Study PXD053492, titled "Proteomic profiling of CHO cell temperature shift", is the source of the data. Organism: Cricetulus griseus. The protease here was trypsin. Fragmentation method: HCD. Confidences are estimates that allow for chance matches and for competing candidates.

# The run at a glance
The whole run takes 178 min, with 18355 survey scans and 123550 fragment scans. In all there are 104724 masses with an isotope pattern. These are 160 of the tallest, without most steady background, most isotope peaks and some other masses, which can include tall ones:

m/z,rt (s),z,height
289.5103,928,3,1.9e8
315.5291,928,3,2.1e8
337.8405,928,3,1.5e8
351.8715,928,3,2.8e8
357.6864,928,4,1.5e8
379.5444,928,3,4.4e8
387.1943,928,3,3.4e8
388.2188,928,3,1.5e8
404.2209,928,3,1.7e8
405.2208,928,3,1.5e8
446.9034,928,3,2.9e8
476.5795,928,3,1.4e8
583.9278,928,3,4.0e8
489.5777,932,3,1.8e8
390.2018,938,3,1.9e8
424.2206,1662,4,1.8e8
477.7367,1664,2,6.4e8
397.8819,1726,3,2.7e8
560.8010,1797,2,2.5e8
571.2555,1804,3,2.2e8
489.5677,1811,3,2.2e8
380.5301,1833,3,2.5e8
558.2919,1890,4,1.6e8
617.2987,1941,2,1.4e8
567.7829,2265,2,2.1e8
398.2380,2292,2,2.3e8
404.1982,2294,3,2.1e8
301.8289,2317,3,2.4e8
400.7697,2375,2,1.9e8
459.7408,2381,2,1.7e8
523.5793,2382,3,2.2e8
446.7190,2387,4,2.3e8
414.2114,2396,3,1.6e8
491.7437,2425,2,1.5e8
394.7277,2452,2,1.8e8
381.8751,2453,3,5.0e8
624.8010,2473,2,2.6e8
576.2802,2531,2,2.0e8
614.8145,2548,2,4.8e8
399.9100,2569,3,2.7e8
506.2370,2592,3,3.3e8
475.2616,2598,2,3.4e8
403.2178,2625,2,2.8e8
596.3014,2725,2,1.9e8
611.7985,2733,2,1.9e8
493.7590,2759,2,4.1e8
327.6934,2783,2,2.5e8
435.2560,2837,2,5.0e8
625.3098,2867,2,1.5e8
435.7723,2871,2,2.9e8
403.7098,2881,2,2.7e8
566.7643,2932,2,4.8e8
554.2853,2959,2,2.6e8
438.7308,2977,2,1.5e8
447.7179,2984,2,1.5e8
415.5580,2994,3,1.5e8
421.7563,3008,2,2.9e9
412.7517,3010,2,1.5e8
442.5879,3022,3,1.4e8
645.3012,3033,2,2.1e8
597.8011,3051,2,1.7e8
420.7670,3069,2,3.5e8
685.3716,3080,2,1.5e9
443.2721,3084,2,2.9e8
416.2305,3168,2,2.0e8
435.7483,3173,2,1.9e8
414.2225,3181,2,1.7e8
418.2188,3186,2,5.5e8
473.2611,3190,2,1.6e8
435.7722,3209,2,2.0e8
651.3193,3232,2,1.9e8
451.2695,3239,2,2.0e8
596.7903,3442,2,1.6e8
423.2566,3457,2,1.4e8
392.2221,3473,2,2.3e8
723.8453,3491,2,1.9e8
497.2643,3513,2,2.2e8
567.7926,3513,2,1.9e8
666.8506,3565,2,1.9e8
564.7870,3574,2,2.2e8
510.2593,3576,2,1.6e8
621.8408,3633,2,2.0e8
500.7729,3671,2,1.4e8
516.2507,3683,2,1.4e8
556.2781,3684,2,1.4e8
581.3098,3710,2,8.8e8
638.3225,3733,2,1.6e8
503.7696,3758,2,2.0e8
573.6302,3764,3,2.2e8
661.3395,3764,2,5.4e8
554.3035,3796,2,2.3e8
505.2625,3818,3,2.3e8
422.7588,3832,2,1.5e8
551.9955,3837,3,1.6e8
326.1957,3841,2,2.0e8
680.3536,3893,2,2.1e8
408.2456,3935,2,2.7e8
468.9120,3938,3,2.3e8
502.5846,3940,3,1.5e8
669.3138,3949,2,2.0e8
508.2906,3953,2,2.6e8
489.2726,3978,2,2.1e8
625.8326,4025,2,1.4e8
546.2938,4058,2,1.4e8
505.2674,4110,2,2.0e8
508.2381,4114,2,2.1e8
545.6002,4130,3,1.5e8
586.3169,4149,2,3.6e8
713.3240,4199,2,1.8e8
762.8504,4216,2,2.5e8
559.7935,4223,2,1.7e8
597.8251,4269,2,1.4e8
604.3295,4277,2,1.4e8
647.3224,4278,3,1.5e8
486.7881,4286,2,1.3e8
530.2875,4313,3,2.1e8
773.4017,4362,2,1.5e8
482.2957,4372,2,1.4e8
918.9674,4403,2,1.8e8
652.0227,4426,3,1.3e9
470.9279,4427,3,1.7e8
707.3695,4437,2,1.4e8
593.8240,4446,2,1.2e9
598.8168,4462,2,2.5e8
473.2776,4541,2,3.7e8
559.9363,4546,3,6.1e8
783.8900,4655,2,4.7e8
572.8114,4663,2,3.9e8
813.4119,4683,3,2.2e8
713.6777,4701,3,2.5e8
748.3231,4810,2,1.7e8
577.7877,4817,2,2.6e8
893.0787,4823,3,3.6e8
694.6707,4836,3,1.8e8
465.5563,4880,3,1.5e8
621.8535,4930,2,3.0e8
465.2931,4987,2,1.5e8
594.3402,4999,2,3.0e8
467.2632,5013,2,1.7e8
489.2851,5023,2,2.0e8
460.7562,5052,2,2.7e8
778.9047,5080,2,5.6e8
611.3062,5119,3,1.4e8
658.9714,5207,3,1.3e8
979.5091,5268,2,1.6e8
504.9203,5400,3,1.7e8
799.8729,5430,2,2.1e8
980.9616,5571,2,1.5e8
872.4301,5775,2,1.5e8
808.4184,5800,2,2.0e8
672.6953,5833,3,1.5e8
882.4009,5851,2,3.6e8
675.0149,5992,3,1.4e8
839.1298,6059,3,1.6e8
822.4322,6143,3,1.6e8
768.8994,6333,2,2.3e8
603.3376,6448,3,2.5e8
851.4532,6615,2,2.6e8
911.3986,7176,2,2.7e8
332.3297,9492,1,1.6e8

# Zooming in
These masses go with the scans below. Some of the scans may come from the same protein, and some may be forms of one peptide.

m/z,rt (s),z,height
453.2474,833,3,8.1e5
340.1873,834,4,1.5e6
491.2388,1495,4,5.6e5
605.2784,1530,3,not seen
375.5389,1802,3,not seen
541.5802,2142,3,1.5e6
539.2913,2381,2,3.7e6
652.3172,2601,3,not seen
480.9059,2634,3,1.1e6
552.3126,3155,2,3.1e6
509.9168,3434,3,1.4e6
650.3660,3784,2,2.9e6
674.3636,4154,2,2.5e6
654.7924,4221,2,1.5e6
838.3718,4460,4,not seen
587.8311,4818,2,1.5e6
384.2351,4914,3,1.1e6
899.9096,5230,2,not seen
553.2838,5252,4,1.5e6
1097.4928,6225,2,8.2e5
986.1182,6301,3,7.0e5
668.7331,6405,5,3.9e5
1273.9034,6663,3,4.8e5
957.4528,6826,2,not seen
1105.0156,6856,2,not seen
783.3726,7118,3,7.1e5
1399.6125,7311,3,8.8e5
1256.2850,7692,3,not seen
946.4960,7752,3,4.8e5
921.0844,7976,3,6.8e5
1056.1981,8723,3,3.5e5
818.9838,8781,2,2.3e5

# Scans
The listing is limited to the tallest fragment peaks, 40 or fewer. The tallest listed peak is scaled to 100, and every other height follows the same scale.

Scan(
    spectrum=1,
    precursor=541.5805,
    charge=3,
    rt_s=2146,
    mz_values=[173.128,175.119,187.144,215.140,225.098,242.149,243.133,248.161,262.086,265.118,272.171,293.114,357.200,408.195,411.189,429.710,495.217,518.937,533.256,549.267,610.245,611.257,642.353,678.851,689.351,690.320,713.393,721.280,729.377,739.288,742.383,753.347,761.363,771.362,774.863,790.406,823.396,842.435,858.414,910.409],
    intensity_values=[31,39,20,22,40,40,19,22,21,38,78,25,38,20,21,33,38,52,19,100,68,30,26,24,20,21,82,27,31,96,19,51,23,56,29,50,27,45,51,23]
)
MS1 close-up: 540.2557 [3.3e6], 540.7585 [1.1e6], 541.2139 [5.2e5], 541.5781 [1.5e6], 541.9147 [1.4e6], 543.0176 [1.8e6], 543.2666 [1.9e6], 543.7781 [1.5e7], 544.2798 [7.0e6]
What each peak is:
248.161	y2 +TK
408.195	y3 +C(+57.02)
495.217	y4 +S
610.245	y5 +D
739.288	y6 +E
225.098	b2 +SH
771.362	b8
721.280	y6-H2O
753.347	b8-H2O
Best hit: SHSLTTSGLEDSC(+57.02)TK
P(correct): 0.99
Not ruled out: n/a

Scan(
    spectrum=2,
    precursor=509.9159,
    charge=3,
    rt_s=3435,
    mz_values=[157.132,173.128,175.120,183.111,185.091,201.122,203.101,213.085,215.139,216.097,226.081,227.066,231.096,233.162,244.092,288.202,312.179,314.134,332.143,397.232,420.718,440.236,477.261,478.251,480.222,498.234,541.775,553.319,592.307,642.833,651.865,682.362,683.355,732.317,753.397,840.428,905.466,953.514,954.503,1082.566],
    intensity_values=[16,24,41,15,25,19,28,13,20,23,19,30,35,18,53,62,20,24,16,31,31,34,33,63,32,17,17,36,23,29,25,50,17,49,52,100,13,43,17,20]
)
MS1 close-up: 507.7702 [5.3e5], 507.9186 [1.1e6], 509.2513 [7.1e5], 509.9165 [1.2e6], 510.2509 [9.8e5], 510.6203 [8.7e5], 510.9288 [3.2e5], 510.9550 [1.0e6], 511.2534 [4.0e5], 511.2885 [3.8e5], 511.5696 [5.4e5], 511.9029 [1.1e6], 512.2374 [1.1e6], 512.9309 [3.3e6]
What each peak is:
175.120	y1 +R
312.179	y2 +H
440.236	y3 +Q
553.319	y4 +L
682.362	y5 +E
753.397	y6 +A
840.428	y7 +S
420.718	y7 2+
953.514	y8 +L
477.261	y8 2+
1082.566	y9 +E
541.775	y9 2+
592.307	y10 2+ +T
642.833	y11 2+ +T
244.092	b2 +DQ
226.081	b2-H2O
227.066	b2-NH3
216.097	a2
173.128	internal LS-CO
183.111	internal LS-H2O
185.091	internal TT-H2O
201.122	internal LS
203.101	internal TT
213.085	internal TE-H2O
231.096	internal TE
314.134	internal TTE-H2O
332.143	internal TTE
Best hit: DQTTELSAELQHR
P(correct): 0.99
Not ruled out: n/a

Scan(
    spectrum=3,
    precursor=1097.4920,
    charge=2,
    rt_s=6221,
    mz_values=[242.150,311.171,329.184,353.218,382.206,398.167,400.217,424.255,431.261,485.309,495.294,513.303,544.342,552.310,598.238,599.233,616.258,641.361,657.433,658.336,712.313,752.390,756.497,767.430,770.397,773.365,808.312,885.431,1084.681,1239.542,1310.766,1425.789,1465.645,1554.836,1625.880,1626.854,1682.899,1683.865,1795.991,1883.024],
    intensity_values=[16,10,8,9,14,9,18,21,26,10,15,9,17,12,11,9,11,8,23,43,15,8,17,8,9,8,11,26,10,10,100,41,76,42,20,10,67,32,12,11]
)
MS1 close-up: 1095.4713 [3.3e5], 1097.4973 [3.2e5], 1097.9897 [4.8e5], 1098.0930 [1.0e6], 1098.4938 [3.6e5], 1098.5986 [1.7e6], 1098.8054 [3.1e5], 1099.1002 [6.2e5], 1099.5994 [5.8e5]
What each peak is:
658.336	y6
773.365	y7 +D
1239.542	y11
1465.645	y13 +PE
616.258	b6
398.167	b4-H2O
598.238	b6-H2O
599.233	b6-NH3
712.313	b7-NH3
Best hit: ENTAEALPEGFFDDPEVDAK
P(correct): 0.90
Not ruled out: n/a

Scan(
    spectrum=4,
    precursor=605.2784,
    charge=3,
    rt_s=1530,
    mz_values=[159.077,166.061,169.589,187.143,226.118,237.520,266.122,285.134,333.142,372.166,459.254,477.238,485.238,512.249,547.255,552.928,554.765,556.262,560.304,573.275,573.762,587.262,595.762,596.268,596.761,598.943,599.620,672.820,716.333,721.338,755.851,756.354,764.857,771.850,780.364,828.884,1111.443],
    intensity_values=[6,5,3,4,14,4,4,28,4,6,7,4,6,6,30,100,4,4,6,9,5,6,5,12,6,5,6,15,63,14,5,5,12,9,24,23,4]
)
What each peak is:
459.254	y4
560.304	y5 +T
672.820	y12 2+
721.338	y13 2+ +P
764.857	y14 2+ +S
285.134	b2 +FH
372.166	b3 +S
755.851	y14-H2O 2+
598.943	parent-H2O 3+
756.354	y14-H2O 2+ isotope
Best hit: FHSPPDKDEAETPSQK via the M+1 peak
P(correct): 0.85
Not ruled out: n/a

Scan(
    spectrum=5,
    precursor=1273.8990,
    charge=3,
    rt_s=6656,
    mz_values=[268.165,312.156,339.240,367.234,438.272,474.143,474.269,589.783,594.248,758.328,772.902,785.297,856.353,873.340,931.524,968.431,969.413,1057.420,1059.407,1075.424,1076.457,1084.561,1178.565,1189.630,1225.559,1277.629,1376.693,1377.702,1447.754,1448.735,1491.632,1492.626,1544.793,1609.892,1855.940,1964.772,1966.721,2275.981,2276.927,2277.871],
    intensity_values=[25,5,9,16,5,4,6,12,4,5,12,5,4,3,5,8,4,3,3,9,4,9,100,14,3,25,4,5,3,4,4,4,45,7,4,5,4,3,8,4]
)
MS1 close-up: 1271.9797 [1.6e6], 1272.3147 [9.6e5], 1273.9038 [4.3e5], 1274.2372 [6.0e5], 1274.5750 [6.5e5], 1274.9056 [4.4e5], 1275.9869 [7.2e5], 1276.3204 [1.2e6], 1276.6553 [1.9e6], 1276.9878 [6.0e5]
What each peak is:
474.269	y4
968.431	y8
1178.565	y10 +PL
589.783	y10 2+
1277.629	y11 +V
1376.693	y12 +V
1447.754	y13 +A
1544.793	y14 +P
772.902	y14 2+
1855.940	y17 +PDV
758.328	b7
1075.424	b10 +DMA
1491.632	b14
1964.772	b18
1057.420	b10-H2O
268.165	internal VPA
312.156	internal PDV
367.234	internal VPAV
474.143	internal NEDD
1377.702	y12 isotope
1492.626	b14 isotope
Best hit: QEQATAEDMASTEVNEDDPDVPAVVPLSEYDAVER
P(correct): 0.90
Not ruled out: n/a

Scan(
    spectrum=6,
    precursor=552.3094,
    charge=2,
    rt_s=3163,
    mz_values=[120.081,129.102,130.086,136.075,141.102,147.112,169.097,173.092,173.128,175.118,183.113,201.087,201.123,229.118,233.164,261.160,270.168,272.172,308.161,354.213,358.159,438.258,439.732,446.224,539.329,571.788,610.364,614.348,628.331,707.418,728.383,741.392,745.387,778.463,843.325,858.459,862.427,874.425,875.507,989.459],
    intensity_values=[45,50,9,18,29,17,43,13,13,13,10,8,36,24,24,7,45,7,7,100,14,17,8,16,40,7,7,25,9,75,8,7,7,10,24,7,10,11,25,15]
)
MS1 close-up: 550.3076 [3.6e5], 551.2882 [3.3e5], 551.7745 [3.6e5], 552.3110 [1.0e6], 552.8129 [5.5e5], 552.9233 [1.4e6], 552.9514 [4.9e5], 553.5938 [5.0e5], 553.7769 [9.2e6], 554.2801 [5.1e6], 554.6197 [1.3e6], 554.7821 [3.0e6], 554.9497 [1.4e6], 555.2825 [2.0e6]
What each peak is:
175.118	y1 +R
539.329	y5
270.168	y5 2+
610.364	y6 +A
707.418	y7 +P
354.213	y7 2+
778.463	y8 +A
875.507	y9 +P
438.258	y9 2+
229.118	b2 +EV
308.161	b3-H2O
741.392	b8-H2O
201.123	a2
141.102	internal PA-CO
169.097	internal PA
Best hit: EVPAPAPPAVR
P(correct): 0.99
Not ruled out: n/a
Another precursor seems to contribute: IDEMPEAAVK, charge 2, m/z 551.77; its peaks: y1 147.112, b3 358.159, y6 614.348, y7 745.387, y9 989.459

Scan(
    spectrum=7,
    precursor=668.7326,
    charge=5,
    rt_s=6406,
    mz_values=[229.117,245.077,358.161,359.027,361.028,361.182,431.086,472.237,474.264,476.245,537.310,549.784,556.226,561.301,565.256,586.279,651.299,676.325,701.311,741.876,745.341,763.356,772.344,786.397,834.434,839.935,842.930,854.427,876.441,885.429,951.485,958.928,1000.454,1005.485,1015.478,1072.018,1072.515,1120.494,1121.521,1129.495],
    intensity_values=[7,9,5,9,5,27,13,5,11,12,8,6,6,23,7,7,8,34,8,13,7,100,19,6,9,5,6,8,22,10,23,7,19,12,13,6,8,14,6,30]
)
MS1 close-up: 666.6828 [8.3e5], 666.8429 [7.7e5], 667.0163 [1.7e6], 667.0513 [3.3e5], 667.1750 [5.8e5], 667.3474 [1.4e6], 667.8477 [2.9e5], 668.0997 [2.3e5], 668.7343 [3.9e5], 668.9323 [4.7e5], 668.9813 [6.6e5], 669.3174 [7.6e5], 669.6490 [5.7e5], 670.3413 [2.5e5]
What each peak is:
854.427	y7
951.485	y8 +P
476.245	y8 2+
549.784	y9 2+ +F
958.928	b18 2+
1015.478	b19 2+ +L
1072.018	b20 2+ +L
1072.515	b20 2+ isotope
Best hit: SGPQDHVFVYFTDHGATGLLVFPNEDLHVK
P(correct): 0.60
Not ruled out: n/a
Another precursor seems to contribute: DKDLNDALDELSDSLGER, charge 3, m/z 668.98; its peaks: y3 361.182, b4 472.237, y4 474.264, y5 561.301, b5 586.279, y6 676.325, b6 701.311, y7 763.356, b7 772.344, y8 876.441, b8 885.429, b9 1000.454, y9 1005.485, b10 1129.495

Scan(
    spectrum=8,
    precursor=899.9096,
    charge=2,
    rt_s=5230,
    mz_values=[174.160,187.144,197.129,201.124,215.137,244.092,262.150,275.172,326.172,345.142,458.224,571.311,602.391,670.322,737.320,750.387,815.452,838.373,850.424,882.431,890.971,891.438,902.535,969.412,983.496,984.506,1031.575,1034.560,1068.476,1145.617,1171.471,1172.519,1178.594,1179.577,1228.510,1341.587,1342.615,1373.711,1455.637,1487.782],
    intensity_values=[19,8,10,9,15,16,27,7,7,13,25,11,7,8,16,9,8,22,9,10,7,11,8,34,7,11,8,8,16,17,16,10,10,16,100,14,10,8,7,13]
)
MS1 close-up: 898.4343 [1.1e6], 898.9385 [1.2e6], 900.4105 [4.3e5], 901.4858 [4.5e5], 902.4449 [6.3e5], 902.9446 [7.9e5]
What each peak is:
262.150	y2 +SR
737.320	y7
838.373	y8 +T
969.412	y9 +M
1068.476	y10 +V
1171.471	y11 +C
1228.510	y12 +G
1341.587	y13 +I
1455.637	y14 +N
215.137	b2 +IT
458.224	b4 +EN
571.311	b5 +I
197.129	b2-H2O
326.172	b3-H2O
187.144	a2
244.092	internal EN
345.142	internal TEN
Best hit: ITENIGCVMTGMTADSR
P(correct): 0.99
Not ruled out: n/a

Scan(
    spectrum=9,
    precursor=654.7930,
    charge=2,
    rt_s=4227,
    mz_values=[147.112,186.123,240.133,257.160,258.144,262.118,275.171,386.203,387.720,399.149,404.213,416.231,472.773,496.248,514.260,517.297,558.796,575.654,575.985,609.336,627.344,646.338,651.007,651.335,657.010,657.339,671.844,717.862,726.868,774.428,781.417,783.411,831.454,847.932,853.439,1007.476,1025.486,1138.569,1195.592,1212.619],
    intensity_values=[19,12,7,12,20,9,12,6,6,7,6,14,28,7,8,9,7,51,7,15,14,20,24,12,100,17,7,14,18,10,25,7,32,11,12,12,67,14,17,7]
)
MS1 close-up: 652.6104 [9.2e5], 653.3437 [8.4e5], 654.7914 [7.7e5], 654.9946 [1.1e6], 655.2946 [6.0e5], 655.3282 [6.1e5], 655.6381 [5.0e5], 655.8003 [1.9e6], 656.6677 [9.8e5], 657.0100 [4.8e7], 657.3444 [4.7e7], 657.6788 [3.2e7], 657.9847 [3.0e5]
What each peak is: none
Best hit: unidentified

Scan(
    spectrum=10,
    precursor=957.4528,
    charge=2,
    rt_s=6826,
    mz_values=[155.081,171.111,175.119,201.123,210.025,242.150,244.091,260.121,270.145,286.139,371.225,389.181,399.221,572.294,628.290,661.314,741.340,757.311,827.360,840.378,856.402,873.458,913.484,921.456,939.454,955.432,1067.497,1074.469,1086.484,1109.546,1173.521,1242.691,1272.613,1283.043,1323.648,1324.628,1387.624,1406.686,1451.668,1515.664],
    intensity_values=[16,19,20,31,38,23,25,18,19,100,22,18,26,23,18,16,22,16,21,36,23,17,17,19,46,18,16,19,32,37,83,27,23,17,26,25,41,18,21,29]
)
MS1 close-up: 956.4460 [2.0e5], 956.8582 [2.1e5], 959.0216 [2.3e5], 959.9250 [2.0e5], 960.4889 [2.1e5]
What each peak is:
840.378	y7
939.454	y8 +V
1086.484	y9 +M(+15.99)
1173.521	y10 +S
1272.613	y11 +V
1387.624	y12 +D
1515.664	y13 +Q
171.111	b2 +GI
286.139	b3 +D
399.221	b4 +I
201.123	y2-NH3
921.456	y8-H2O
628.290	y11-NH3 2+
1451.668	y13-CH4SO
371.225	a4
242.150	internal IQ
244.091	internal QD
Best hit: GIDIQDVSM(+15.99)VVNYDMAK
P(correct): 0.65
Not ruled out: GIDIQDVSMVVNYDM(+15.99)AK - 0.30

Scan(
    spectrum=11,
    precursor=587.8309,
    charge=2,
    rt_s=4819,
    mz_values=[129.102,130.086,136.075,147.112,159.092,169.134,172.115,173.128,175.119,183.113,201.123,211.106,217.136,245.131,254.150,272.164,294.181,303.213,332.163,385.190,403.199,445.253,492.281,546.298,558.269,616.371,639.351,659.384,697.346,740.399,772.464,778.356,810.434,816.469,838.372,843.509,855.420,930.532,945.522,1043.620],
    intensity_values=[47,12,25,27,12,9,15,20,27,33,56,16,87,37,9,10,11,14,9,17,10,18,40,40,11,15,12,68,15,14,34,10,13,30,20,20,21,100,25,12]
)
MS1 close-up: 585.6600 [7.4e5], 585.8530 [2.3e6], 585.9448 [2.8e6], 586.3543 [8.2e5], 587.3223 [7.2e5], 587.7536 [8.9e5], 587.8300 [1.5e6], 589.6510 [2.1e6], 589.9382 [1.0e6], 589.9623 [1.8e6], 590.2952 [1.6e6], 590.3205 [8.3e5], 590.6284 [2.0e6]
What each peak is:
175.119	y1 +R
445.253	y4 +GVN
546.298	y5 +T
659.384	y6 +L
772.464	y7 +I
843.509	y8 +A
930.532	y9 +S
1043.620	y10 +L
245.131	b2 +ML
332.163	b3 +S
403.199	b4 +A
385.190	b4-H2O
217.136	a2
173.128	internal LS-CO
183.113	internal LS-H2O
201.123	internal LS
Best hit: MLSAILTGVNR
P(correct): 0.99
Not ruled out: n/a

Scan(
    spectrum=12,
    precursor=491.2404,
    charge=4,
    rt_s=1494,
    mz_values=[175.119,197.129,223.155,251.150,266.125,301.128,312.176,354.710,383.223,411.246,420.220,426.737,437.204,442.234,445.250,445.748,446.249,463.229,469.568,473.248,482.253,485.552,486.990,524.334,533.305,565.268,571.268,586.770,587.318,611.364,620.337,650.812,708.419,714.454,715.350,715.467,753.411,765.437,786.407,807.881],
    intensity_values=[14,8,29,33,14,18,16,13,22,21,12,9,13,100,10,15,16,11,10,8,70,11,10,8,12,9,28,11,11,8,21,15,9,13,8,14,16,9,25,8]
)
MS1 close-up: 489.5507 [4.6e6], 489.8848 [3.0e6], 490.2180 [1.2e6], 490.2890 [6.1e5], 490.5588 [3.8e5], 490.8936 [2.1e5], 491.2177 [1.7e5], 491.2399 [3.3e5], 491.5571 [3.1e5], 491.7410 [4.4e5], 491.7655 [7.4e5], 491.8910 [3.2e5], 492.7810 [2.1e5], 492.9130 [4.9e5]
What each peak is:
175.119	y1 +R
420.220	y4 +ASS
533.305	y5 +L
620.337	y6 +S
650.812	y12 2+
807.881	y15 2+ +DAQ
571.268	y16 3+ +P
251.150	b2 +HL
463.229	b4 +PD
223.155	a2
486.990	parent-NH3 4+
Best hit: HLPDAQGKDNEHSLASSR
P(correct): 0.90
Not ruled out: n/a

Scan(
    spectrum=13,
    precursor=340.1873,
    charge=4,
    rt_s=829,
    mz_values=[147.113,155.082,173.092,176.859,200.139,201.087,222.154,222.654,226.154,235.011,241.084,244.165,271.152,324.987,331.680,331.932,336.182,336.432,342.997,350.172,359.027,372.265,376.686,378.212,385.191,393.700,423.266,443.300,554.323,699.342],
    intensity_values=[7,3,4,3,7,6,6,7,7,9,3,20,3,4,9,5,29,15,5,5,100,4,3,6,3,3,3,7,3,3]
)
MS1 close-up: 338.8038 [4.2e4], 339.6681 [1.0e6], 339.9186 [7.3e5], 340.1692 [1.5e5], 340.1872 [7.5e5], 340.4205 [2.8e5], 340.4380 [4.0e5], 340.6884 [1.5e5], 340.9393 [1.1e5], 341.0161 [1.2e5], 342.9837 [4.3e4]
What each peak is:
147.113	y1 +K
244.165	y2 +P
372.265	y3 +K
443.300	y4 +A
222.154	y4 2+
393.700	b7 2+
226.154	y2-H2O
554.323	y5-H2O
385.191	b7-NH3 2+
Best hit: KKAEEEAEAKPK
P(correct): 0.90
Not ruled out: n/a

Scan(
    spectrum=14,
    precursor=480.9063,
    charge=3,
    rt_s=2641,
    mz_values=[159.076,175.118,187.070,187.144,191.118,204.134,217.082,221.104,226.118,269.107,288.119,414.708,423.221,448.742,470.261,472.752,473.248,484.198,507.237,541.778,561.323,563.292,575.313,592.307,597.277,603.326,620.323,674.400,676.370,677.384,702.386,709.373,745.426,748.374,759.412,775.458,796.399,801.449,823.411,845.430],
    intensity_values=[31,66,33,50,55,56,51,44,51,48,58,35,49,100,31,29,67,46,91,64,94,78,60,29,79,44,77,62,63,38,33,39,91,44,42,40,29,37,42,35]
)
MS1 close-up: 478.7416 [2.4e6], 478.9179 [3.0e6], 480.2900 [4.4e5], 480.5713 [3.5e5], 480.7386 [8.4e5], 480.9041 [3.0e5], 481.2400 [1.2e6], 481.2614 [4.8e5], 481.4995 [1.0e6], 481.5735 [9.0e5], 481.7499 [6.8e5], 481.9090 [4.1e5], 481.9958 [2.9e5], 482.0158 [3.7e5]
What each peak is:
175.118	y1 +R
702.386	y6
801.449	y7 +V
541.778	y10 2+ +GSH
592.307	y11 2+ +T
187.070	b2 +EG
159.076	a2
Best hit: EGATGSHVDGELLR
P(correct): 0.90
Not ruled out: n/a

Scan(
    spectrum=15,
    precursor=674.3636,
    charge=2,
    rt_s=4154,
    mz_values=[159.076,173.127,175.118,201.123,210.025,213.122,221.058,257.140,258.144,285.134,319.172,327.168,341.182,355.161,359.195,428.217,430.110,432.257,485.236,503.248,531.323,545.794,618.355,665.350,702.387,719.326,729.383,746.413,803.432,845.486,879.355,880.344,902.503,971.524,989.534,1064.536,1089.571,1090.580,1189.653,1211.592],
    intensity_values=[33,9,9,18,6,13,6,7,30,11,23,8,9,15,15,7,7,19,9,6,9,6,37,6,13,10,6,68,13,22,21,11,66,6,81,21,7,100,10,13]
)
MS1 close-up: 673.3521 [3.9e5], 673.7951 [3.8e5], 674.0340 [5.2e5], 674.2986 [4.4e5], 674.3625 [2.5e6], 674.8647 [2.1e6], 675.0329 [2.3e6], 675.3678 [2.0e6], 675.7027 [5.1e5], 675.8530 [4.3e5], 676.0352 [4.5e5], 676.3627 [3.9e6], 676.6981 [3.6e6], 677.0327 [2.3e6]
What each peak is:
175.118	y1 +R
319.172	y3 +GS
432.257	y4 +L
531.323	y5 +V
618.355	y6 +S
746.413	y7 +Q
845.486	y8 +V
902.503	y9 +G
989.534	y10 +S
1090.580	y11 +T
545.794	y11 2+
1189.653	y12 +V
159.076	b2 +SA
258.144	b3 +V
359.195	b4 +T
503.248	b6 +SG
729.383	y7-NH3
971.524	y10-H2O
341.182	b4-H2O
428.217	b5-H2O
485.236	b6-H2O
173.127	internal VT-CO
201.123	internal VT
Best hit: SAVTSGVQSVLGSR
P(correct): 0.99
Not ruled out: n/a

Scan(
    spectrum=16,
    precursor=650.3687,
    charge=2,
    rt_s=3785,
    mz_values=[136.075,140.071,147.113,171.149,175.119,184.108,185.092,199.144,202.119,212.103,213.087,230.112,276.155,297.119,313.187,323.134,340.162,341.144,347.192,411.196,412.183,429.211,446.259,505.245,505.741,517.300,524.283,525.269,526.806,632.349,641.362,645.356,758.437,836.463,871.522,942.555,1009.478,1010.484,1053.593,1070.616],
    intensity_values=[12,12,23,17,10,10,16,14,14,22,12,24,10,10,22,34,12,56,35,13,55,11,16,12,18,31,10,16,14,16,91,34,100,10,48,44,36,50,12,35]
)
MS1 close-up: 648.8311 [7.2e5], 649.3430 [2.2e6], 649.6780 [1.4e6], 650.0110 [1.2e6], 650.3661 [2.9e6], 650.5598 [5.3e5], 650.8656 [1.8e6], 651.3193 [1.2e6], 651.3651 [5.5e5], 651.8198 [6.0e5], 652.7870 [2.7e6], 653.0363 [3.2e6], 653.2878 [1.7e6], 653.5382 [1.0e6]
What each peak is:
147.113	y1 +K
276.155	y2 +E
347.192	y3 +A
446.259	y4 +V
517.300	y5 +A
645.356	y6 +Q
758.437	y7 +L
871.522	y8 +I
942.555	y9 +A
1070.616	y10 +Q
230.112	b2 +QT
429.211	b4 +QA
1053.593	y10-NH3
526.806	y10-H2O 2+
212.103	b2-H2O
213.087	b2-NH3
340.162	b3-H2O
341.144	b3-NH3
411.196	b4-H2O
412.183	b4-NH3
524.283	b5-H2O
525.269	b5-NH3
836.463	b8-H2O
202.119	a2
641.362	parent-H2O 2+
313.187	internal QAI
Best hit: QTQAILQAVAEK
P(correct): 0.90
Not ruled out: n/a

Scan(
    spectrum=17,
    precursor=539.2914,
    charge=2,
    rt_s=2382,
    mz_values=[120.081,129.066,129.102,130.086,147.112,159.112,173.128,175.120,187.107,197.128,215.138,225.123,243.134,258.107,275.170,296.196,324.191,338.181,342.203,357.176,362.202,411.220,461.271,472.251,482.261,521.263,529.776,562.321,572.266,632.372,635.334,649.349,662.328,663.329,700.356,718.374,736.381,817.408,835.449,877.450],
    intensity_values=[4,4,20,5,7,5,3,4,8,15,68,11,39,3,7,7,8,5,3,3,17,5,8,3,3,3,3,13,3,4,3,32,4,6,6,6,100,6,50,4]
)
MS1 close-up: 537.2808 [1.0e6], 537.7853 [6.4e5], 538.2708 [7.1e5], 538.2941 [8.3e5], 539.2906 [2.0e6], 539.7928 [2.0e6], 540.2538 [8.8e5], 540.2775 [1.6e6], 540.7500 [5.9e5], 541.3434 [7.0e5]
What each peak is:
147.112	y1 +K
275.170	y3 +GA
362.202	y4 +S
461.271	y5 +V
562.321	y6 +T
649.349	y7 +S
736.381	y8 +S
835.449	y9 +V
243.134	b2 +EL
342.203	b3 +V
129.102	y1-H2O
130.086	y1-NH3
718.374	y8-H2O
225.123	b2-H2O
324.191	b3-H2O
411.220	b4-H2O
215.138	a2
129.066	internal GA
159.112	internal VS-CO
187.107	internal VS
Best hit: ELVSSTVSGAK
P(correct): 0.99
Not ruled out: n/a

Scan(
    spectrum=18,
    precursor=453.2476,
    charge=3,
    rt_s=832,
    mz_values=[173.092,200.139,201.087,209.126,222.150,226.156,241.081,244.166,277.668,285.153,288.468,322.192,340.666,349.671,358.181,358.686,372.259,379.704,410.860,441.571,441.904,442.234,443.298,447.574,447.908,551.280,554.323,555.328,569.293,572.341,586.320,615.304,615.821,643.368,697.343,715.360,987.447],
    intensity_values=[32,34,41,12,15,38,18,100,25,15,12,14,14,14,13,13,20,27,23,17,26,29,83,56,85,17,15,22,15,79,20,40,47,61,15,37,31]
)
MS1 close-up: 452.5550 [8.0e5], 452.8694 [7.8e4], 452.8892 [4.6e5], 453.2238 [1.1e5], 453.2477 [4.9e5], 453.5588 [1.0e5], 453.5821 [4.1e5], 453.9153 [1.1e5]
The same neutral mass as scan 13, in a different charge state and at about the same time. Recurring here: that scan's y2, y3, y4 and y4 2+.
What each peak is:
244.166	y2 +PK
372.259	y3 +K
443.298	y4 +A
222.150	y4 2+
572.341	y5 +E
643.368	y6 +A
322.192	y6 2+
551.280	y10 2+
586.320	b5
715.360	b6 +E
358.181	b6 2+
226.156	y2-H2O
554.323	y5-H2O
277.668	y5-H2O 2+
442.234	y8-H2O 2+
569.293	b5-NH3
285.153	b5-NH3 2+
697.343	b6-H2O
349.671	b6-NH3 2+
447.574	parent-NH3 3+
173.092	internal AE-CO
200.139	internal KA
201.087	internal AE
447.908	parent-NH3 3+ isotope
Best hit: KKAEEEAEAKPK
P(correct): 0.99
Not ruled out: n/a

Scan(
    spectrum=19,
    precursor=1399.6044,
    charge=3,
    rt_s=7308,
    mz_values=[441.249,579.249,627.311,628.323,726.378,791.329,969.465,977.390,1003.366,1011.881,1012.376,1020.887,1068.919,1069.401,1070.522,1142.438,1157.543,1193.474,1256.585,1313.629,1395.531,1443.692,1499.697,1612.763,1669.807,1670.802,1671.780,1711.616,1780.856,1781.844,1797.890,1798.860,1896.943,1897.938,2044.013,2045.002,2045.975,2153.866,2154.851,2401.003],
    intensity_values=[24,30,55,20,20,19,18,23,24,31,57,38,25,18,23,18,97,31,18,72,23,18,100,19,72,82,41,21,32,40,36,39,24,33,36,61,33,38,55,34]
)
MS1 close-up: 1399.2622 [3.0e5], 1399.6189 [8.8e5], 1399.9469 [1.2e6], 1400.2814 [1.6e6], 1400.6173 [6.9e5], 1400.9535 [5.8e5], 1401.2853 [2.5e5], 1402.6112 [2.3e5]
What each peak is:
441.249	y3 +FFK
627.311	y5 +GE
726.378	y6 +V
969.465	y8 +DQ
1070.522	y9 +T
1157.543	y10 +S
1313.629	y12 +GV
1499.697	y14 +GE
1612.763	y15 +L
1669.807	y16 +G
1797.890	y17 +Q
1896.943	y18 +V
2044.013	y19 +F
579.249	b5
791.329	b7 +PD
977.390	b9 +AD
1193.474	b11 +SE
1395.531	b13 +SD
1711.616	b16 +NSD
1020.887	b19 2+ +NNT
2153.866	b20 +I
1780.856	y17-NH3
1011.881	b19-H2O 2+
1012.376	b19-NH3 2+
1068.919	b20-NH3 2+
1142.438	b21-NH3 2+
1670.802	y16 isotope
1781.844	y17-NH3 isotope
1897.938	y18 isotope
2045.002	y19 isotope
2154.851	b20 isotope
Best hit: DYGSRPDADSESDNSDNNTIFVQGLGEGVSTDQVGEFFK
P(correct): 0.90
Not ruled out: n/a

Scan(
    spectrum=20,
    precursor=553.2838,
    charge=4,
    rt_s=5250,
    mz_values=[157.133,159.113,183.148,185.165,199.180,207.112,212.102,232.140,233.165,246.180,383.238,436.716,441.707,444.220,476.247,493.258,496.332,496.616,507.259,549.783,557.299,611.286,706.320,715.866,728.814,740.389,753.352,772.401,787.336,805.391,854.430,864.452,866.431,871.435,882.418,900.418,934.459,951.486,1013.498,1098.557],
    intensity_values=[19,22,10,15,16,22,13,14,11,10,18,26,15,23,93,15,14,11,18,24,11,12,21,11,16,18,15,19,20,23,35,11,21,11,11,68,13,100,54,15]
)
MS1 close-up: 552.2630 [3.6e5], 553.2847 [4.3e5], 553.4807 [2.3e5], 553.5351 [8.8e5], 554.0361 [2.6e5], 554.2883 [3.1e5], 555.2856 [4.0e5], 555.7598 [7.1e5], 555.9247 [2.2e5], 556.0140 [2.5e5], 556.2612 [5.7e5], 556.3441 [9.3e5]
What each peak is:
246.180	y2 +VK
383.238	y3 +H
740.389	y6 +EDL
854.430	y7 +N
951.486	y8 +P
476.247	y8 2+
1098.557	y9 +F
549.783	y9 2+
787.336	b8
900.418	b9 +L
1013.498	b10 +L
507.259	b10 2+
934.459	y8-NH3
882.418	b9-H2O
441.707	b9-H2O 2+
212.102	internal PN
Best hit: FTDHGATGLLVFPNEDLHVK
P(correct): 0.99
Not ruled out: n/a

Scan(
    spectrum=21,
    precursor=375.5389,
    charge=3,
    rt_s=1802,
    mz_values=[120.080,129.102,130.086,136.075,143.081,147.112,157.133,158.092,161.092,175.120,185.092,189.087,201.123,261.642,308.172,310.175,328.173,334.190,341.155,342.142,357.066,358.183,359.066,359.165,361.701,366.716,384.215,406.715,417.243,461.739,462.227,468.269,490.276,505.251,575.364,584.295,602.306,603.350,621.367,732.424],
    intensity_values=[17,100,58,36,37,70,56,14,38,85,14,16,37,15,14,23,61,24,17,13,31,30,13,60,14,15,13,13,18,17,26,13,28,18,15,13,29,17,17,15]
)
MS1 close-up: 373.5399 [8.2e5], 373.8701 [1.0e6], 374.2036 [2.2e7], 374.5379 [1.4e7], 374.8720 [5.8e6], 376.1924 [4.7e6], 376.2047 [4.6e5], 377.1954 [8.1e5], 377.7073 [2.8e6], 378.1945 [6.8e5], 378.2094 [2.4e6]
What each peak is:
147.112	y1 +K
406.715	y7 2+
129.102	y1-H2O
130.086	y1-NH3
201.123	y2-NH3
461.739	y8-H2O 2+
462.227	y8-NH3 2+
157.133	a2
Best hit: ALQDQIHTAK
P(correct): 0.60
Not ruled out: n/a

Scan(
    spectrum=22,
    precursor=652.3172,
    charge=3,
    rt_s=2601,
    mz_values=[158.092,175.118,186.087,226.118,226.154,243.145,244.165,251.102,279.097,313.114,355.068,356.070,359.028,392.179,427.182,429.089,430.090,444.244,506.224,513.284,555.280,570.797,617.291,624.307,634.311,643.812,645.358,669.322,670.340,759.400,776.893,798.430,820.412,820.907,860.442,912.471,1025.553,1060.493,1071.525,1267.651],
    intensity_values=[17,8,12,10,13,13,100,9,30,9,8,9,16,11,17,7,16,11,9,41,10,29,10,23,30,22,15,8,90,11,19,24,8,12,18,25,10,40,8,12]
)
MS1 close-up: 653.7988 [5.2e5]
What each peak is:
798.430	y7
1071.525	y10 +SGE
1267.651	y12 +PV
776.893	y15 2+ +PTS
820.412	y16 2+ +S
186.087	b2 +NA
669.322	y13-NH3 2+
158.092	a2
820.907	y16 2+ isotope
Best hit: NAESPTSPVSGETTSSFKK via the M+1 peak
P(correct): 0.90
Not ruled out: n/a

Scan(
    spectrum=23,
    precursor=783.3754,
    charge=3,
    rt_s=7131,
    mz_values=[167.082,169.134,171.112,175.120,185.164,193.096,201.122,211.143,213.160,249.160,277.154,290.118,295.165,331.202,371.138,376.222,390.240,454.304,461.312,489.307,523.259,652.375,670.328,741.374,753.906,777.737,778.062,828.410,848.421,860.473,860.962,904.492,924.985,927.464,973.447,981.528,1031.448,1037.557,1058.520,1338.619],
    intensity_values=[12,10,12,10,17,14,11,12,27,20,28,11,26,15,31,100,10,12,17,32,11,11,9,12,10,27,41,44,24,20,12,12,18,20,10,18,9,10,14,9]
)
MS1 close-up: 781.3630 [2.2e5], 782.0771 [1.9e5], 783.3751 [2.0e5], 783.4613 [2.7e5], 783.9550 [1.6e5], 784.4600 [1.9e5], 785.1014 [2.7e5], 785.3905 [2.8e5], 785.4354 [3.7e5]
What each peak is:
670.328	y6
741.374	y7 +A
828.410	y8 +S
927.464	y9 +V
1058.520	y10 +M
973.447	y18 2+
290.118	b3 +MAS
Best hit: MASLPLISSTC(+57.02)EMVSAAYTSTK
P(correct): 0.90
Not ruled out: n/a

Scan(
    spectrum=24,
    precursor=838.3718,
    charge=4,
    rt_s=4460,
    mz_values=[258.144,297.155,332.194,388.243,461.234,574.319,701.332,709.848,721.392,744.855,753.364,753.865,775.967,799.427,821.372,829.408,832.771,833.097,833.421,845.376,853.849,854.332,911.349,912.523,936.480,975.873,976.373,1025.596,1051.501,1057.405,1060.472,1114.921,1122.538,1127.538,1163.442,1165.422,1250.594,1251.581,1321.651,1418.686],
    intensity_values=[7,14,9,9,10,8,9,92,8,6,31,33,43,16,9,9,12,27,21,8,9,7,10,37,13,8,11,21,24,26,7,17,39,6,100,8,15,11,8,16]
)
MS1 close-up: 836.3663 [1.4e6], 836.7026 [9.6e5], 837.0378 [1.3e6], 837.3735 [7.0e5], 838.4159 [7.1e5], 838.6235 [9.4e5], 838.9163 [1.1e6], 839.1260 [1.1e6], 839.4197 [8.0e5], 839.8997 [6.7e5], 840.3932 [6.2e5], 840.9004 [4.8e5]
What each peak is:
388.243	y3 +GRR
853.849	y15 2+
911.349	y16 2+ +D
975.873	y17 2+ +E
1057.405	y18 2+ +Y
1114.921	y19 2+ +D
1163.442	y20 2+ +P
775.967	y20 3+
799.427	b9
912.523	b10 +L
1025.596	b11 +L
976.373	y17 2+ isotope
Best hit: ATSSKPGLGLLPDYEDEEEEEEEEGGGDGRR
P(correct): 0.90
Not ruled out: n/a

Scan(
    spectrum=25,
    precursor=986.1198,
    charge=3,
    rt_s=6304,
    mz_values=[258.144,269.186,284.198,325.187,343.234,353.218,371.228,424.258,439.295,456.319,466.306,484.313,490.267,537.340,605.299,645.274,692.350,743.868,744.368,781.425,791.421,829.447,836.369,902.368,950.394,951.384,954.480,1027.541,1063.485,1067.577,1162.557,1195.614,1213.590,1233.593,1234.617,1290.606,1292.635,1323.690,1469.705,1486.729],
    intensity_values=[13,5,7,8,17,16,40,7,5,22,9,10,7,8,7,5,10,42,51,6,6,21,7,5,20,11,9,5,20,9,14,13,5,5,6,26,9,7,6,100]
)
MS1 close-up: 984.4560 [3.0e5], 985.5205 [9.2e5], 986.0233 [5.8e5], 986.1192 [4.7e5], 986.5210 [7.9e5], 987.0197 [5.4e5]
What each peak is:
692.350	y6
791.421	y7 +V
954.480	y8 +Y
1067.577	y9 +L
1195.614	y11 +GA
1323.690	y12 +Q
645.274	b6
902.368	b8 +QE
Best hit: MDAQQAQESEEGSQLQGALYVSEELSK via the M+1 peak
P(correct): 0.90
Not ruled out: n/a

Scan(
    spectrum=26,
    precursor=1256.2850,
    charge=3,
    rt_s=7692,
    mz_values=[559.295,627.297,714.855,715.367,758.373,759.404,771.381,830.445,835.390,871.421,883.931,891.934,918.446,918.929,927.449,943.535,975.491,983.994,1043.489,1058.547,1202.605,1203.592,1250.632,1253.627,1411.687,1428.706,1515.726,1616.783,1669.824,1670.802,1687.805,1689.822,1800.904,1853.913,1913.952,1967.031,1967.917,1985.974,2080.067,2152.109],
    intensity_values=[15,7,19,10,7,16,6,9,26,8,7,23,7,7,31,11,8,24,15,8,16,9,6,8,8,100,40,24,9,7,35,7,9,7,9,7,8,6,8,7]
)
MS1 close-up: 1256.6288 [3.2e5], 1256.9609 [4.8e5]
What each peak is:
559.295	y4
759.404	y6 +SL
830.445	y7 +A
943.535	y8 +L
1058.547	y9 +D
1202.605	y11 +GS
1428.706	y13 +PE
714.855	y13 2+
1515.726	y14 +S
758.373	y14 2+
1616.783	y15 +T
1687.805	y16 +A
1800.904	y17 +I
1043.489	b9
1253.627	b11 +PL
835.390	b15 2+
891.934	b16 2+ +L
1853.913	b17 +A
927.449	b17 2+
983.994	b18 2+ +L
2080.067	b19 +I
1411.687	y13-NH3
1669.824	y16-H2O
1670.802	y16-NH3
1967.031	y19-H2O
918.446	b17-H2O 2+
918.929	b17-NH3 2+
975.491	b18-NH3 2+
1250.632	parent-NH3 3+
627.297	internal PLTDAE
Best hit: SEAWADNRLPLTDAELALIATSPEGSDLASLQQQR
P(correct): 0.90
Not ruled out: n/a

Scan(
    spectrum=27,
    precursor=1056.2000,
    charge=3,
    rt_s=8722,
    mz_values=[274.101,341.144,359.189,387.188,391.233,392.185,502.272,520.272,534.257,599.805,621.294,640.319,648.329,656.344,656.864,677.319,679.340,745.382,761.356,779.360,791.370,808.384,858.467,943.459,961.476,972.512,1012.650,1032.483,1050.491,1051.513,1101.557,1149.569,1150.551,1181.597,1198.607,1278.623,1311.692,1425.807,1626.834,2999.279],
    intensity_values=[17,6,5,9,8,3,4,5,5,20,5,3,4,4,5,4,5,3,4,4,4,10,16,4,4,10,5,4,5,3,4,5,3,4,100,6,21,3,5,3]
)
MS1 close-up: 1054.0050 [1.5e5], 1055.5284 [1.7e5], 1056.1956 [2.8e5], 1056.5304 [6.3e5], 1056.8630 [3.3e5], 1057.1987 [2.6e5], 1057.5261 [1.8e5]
What each peak is:
391.233	y3 +PFK
520.272	y4 +E
648.329	y5 +Q
858.467	y7 +PL
972.512	y8 +N
1101.557	y9 +E
1198.607	y10 +P
599.805	y10 2+
1311.692	y11 +L
656.344	y11 2+
1626.834	y14 +DSL
274.101	b3 +SAD
387.188	b4 +I
534.257	b5 +F
621.294	b6 +S
779.360	b8 +SA
1050.491	b11 +SLA
1149.569	b12 +V
1278.623	b13 +E
502.272	y4-H2O
1181.597	y10-NH3
761.356	b8-H2O
961.476	b10-H2O
1032.483	b11-H2O
359.189	a4
341.144	internal PEN
679.340	internal PENPLQ
Best hit: SADIFSSASLAVEYVDSLLPENPLQEPFK
P(correct): 0.99
Not ruled out: n/a

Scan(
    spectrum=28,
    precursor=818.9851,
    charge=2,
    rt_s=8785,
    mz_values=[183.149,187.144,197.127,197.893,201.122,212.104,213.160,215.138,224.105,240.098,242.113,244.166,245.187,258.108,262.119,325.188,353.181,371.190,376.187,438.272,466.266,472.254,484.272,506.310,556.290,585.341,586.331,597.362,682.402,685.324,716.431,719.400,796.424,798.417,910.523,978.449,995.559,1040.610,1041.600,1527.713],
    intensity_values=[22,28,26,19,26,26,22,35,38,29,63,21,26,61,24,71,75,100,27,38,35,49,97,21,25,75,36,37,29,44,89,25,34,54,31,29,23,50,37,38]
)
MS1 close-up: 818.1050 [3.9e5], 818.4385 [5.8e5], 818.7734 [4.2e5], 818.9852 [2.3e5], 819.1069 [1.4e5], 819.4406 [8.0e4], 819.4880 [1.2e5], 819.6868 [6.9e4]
What each peak is:
245.187	y2 +IL
716.431	y6
1040.610	y9 +PQV
258.108	b2 +EQ
371.190	b3 +L
484.272	b4 +I
597.362	b5 +I
240.098	b2-H2O
353.181	b3-H2O
466.266	b4-H2O
325.188	internal PQV
438.272	internal IPQV
472.254	internal PLFN
585.341	internal PLFNI
Best hit: EQLIIPQVPLFNIL
P(correct): 0.90
Not ruled out: n/a

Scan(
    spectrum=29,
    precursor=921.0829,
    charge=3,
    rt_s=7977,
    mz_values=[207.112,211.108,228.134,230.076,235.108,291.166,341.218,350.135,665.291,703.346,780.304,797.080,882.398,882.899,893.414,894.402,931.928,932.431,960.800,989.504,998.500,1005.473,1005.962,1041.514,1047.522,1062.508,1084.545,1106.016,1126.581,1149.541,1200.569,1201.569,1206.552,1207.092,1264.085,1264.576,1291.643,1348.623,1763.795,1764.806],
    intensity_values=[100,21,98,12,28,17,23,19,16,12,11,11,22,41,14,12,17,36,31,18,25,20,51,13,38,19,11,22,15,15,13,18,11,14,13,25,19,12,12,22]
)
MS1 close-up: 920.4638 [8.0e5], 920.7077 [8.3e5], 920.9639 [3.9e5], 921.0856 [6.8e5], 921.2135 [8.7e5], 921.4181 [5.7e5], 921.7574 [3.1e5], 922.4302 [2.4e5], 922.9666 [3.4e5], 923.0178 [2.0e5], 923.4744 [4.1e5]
What each peak is: none
Best hit: unknown

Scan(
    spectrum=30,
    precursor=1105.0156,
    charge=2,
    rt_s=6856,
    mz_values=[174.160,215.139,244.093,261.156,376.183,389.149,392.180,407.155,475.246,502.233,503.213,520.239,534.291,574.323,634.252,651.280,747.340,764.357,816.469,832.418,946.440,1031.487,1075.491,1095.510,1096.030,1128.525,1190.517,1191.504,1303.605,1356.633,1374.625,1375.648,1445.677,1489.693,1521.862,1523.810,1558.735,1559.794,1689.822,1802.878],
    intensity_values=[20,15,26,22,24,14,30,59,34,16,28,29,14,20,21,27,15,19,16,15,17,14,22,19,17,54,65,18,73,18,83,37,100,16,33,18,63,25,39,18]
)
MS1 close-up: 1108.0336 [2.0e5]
What each peak is:
261.156	y3 +GGK
376.183	y4 +D
475.246	y5 +V
574.323	y6 +V
832.418	y8 +EE
946.440	y9 +N
1075.491	y10 +E
1190.517	y11 +D
1303.605	y12 +L
1374.625	y13 +A
1445.677	y14 +A
1558.735	y15 +L
1689.822	y16 +M
1802.878	y17 +L
244.093	b2 +QD
407.155	b3 +Y
520.239	b4 +L
651.280	b5 +M
764.357	b6 +L
1356.633	y13-H2O
389.149	b3-H2O
502.233	b4-H2O
503.213	b4-NH3
634.252	b5-NH3
747.340	b6-NH3
1096.030	parent-H2O 2+
392.180	internal DYL
Best hit: QDYLMLAALDENEEVVDGGK
P(correct): 0.99
Not ruled out: n/a

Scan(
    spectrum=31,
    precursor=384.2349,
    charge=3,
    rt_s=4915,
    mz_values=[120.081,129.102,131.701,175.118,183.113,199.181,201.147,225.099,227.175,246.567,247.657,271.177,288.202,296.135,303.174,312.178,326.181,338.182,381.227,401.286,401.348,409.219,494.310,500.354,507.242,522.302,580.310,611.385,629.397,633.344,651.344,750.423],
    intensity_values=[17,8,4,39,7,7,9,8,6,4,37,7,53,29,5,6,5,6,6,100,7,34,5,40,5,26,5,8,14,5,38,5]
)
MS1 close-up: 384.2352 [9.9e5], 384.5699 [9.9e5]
What each peak is:
175.118	y1 +R
288.202	y2 +L
401.286	y3 +L
201.147	y3 2+
500.354	y4 +V
629.397	y5 +E
296.135	b3 +ASH
409.219	b4 +L
522.302	b5 +L
651.344	b6 +E
271.177	y2-NH3
611.385	y5-H2O
494.310	a5
199.181	internal LL-CO
225.099	internal SH
227.175	internal LL
338.182	internal SHL
Best hit: ASHLLEVLLR
P(correct): 0.99
Not ruled out: n/a

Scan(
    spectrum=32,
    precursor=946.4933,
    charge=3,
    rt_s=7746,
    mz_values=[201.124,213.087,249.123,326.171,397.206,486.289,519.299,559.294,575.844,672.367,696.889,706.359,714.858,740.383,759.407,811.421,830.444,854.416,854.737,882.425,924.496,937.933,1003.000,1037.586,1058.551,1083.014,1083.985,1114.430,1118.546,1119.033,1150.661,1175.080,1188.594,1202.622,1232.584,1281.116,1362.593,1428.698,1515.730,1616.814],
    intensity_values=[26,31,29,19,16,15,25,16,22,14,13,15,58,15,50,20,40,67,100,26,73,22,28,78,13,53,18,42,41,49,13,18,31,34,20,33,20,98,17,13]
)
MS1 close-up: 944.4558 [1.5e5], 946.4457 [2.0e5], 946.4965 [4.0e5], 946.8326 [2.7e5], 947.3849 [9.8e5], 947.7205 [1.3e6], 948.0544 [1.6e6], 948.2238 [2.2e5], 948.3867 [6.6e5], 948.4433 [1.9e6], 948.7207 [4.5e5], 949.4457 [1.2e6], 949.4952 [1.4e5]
Compared with scan 26, this peptide measures about 929.38 Da lighter. Recurring here: scan 26's y6, y7, y9, y11, y13, y13 2+, y14 and y15.
What each peak is:
559.294	y4
672.367	y5 +L
759.407	y6 +S
830.444	y7 +A
1058.551	y9 +DL
1202.622	y11 +GS
1428.698	y13 +PE
714.858	y13 2+
1515.730	y14 +S
1616.814	y15 +T
740.383	b7
924.496	b9 +LA
1037.586	b10 +L
1150.661	b11 +I
201.124	internal SL
Best hit: LPLTDAELALIATSPEGSDLASLQQQR
P(correct): 0.99
Not ruled out: n/a

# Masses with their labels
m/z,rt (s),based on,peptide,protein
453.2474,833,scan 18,KKAEEEAEAKPK,Ddx23
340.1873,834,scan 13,KKAEEEAEAKPK,Ddx23
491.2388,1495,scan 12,HLPDAQGKDNEHSLASSR,Znf830
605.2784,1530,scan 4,FHSPPDKDEAETPSQK via the M+1 peak,XRCC1
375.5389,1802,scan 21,ALQDQIHTAK (uncertain),"a variant or close relative of GRIP1-associated protein 1 (G3HNC4), if the peptide is right"
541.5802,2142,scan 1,SHSLTTSGLEDSC(+57.02)TK,Akap1
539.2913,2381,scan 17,ELVSSTVSGAK,Perilipin (A0A061I1Y6)
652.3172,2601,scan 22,NAESPTSPVSGETTSSFKK via the M+1 peak,Akap12
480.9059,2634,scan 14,EGATGSHVDGELLR,GRIP1-associated protein 1 (G3HNC4)
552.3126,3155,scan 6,EVPAPAPPAVR,Usp39
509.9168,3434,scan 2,DQTTELSAELQHR,GRIP1-associated protein 1 (G3HNC4)
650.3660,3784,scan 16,QTQAILQAVAEK,Akap12
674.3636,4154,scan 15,SAVTSGVQSVLGSR,Perilipin (A0A061I1Y6)
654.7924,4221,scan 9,unknown,-
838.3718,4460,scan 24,ATSSKPGLGLLPDYEDEEEEEEEEGGGDGRR,Znf830
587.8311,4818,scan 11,MLSAILTGVNR,Cebpz
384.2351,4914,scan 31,ASHLLEVLLR,Cebpz
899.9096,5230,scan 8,ITENIGCVMTGMTADSR,Proteasome subunit alpha type (A0A061I019)
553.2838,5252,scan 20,FTDHGATGLLVFPNEDLHVK,Lgmn
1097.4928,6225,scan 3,ENTAEALPEGFFDDPEVDAK,Znf830
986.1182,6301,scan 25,MDAQQAQESEEGSQLQGALYVSEELSK via the M+1 peak,Akap12
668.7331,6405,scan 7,SGPQDHVFVYFTDHGATGLLVFPNEDLHVK (uncertain),"Lgmn, if the peptide is right"
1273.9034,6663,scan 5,QEQATAEDMASTEVNEDDPDVPAVVPLSEYDAVER,Akap12
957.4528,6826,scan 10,GIDIQDVSM(+15.99)VVNYDMAK (site uncertain),Ddx23
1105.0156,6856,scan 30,QDYLMLAALDENEEVVDGGK,Cebpz
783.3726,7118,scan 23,MASLPLISSTC(+57.02)EMVSAAYTSTK,Perilipin (A0A061I1Y6)
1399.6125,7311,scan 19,DYGSRPDADSESDNSDNNTIFVQGLGEGVSTDQVGEFFK,TATA-binding protein-associated factor 2N-like protein (A0A061I2P9)
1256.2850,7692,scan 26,SEAWADNRLPLTDAELALIATSPEGSDLASLQQQR,Perilipin (A0A061I1Y6)
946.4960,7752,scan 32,LPLTDAELALIATSPEGSDLASLQQQR,Perilipin (A0A061I1Y6)
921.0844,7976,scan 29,unknown,-
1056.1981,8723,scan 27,SADIFSSASLAVEYVDSLLPENPLQEPFK,Msmo1
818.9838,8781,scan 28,EQLIIPQVPLFNIL,Usp39

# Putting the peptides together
- Scans 2 and 14: 2 peptides of GRIP1-associated protein 1 (I79_012261, G3HNC4). These scans cover residues 345-358 and 548-560 of its 1014 residues. Scan 21 may belong here too.
- Scans 3, 12 and 24: 3 peptides of Zinc finger protein 830 (Znf830, A0A8C2LH16). These scans cover residues 143-173, 178-195 and 237-256 of its 369 residues.
- Scans 5, 16, 22 and 25: 4 peptides of A kinase anchor protein 12 (Akap12, A0A8C2MXL0). These scans cover residues 268-286, 804-838, 841-867 and 1018-1029 of its 1724 residues.
- Scans 6 and 28: 2 peptides of Ubiquitin carboxyl-terminal hydrolase 39 (Usp39, G3HPY5). These scans cover residues 60-70 and 405-418 of its 564 residues.
- Scans 10, 13 and 18: 2 peptides of Probable ATP-dependent RNA helicase DDX23 (Ddx23, G3I6K0). These scans cover residues 150-161 and 726-742 of its 819 residues.
- Scans 11, 30 and 31: 3 peptides of CCAAT/enhancer-binding protein zeta (Cebpz, G3HX93). These scans cover residues 53-72, 401-410 and 481-491 of its 1051 residues.
- Scans 15, 17, 23, 26 and 32: 5 peptides of Perilipin (H671_5g15172, A0A061I1Y6). These scans cover residues 55-76, 149-159, 197-210 and 226-260 of its 466 residues.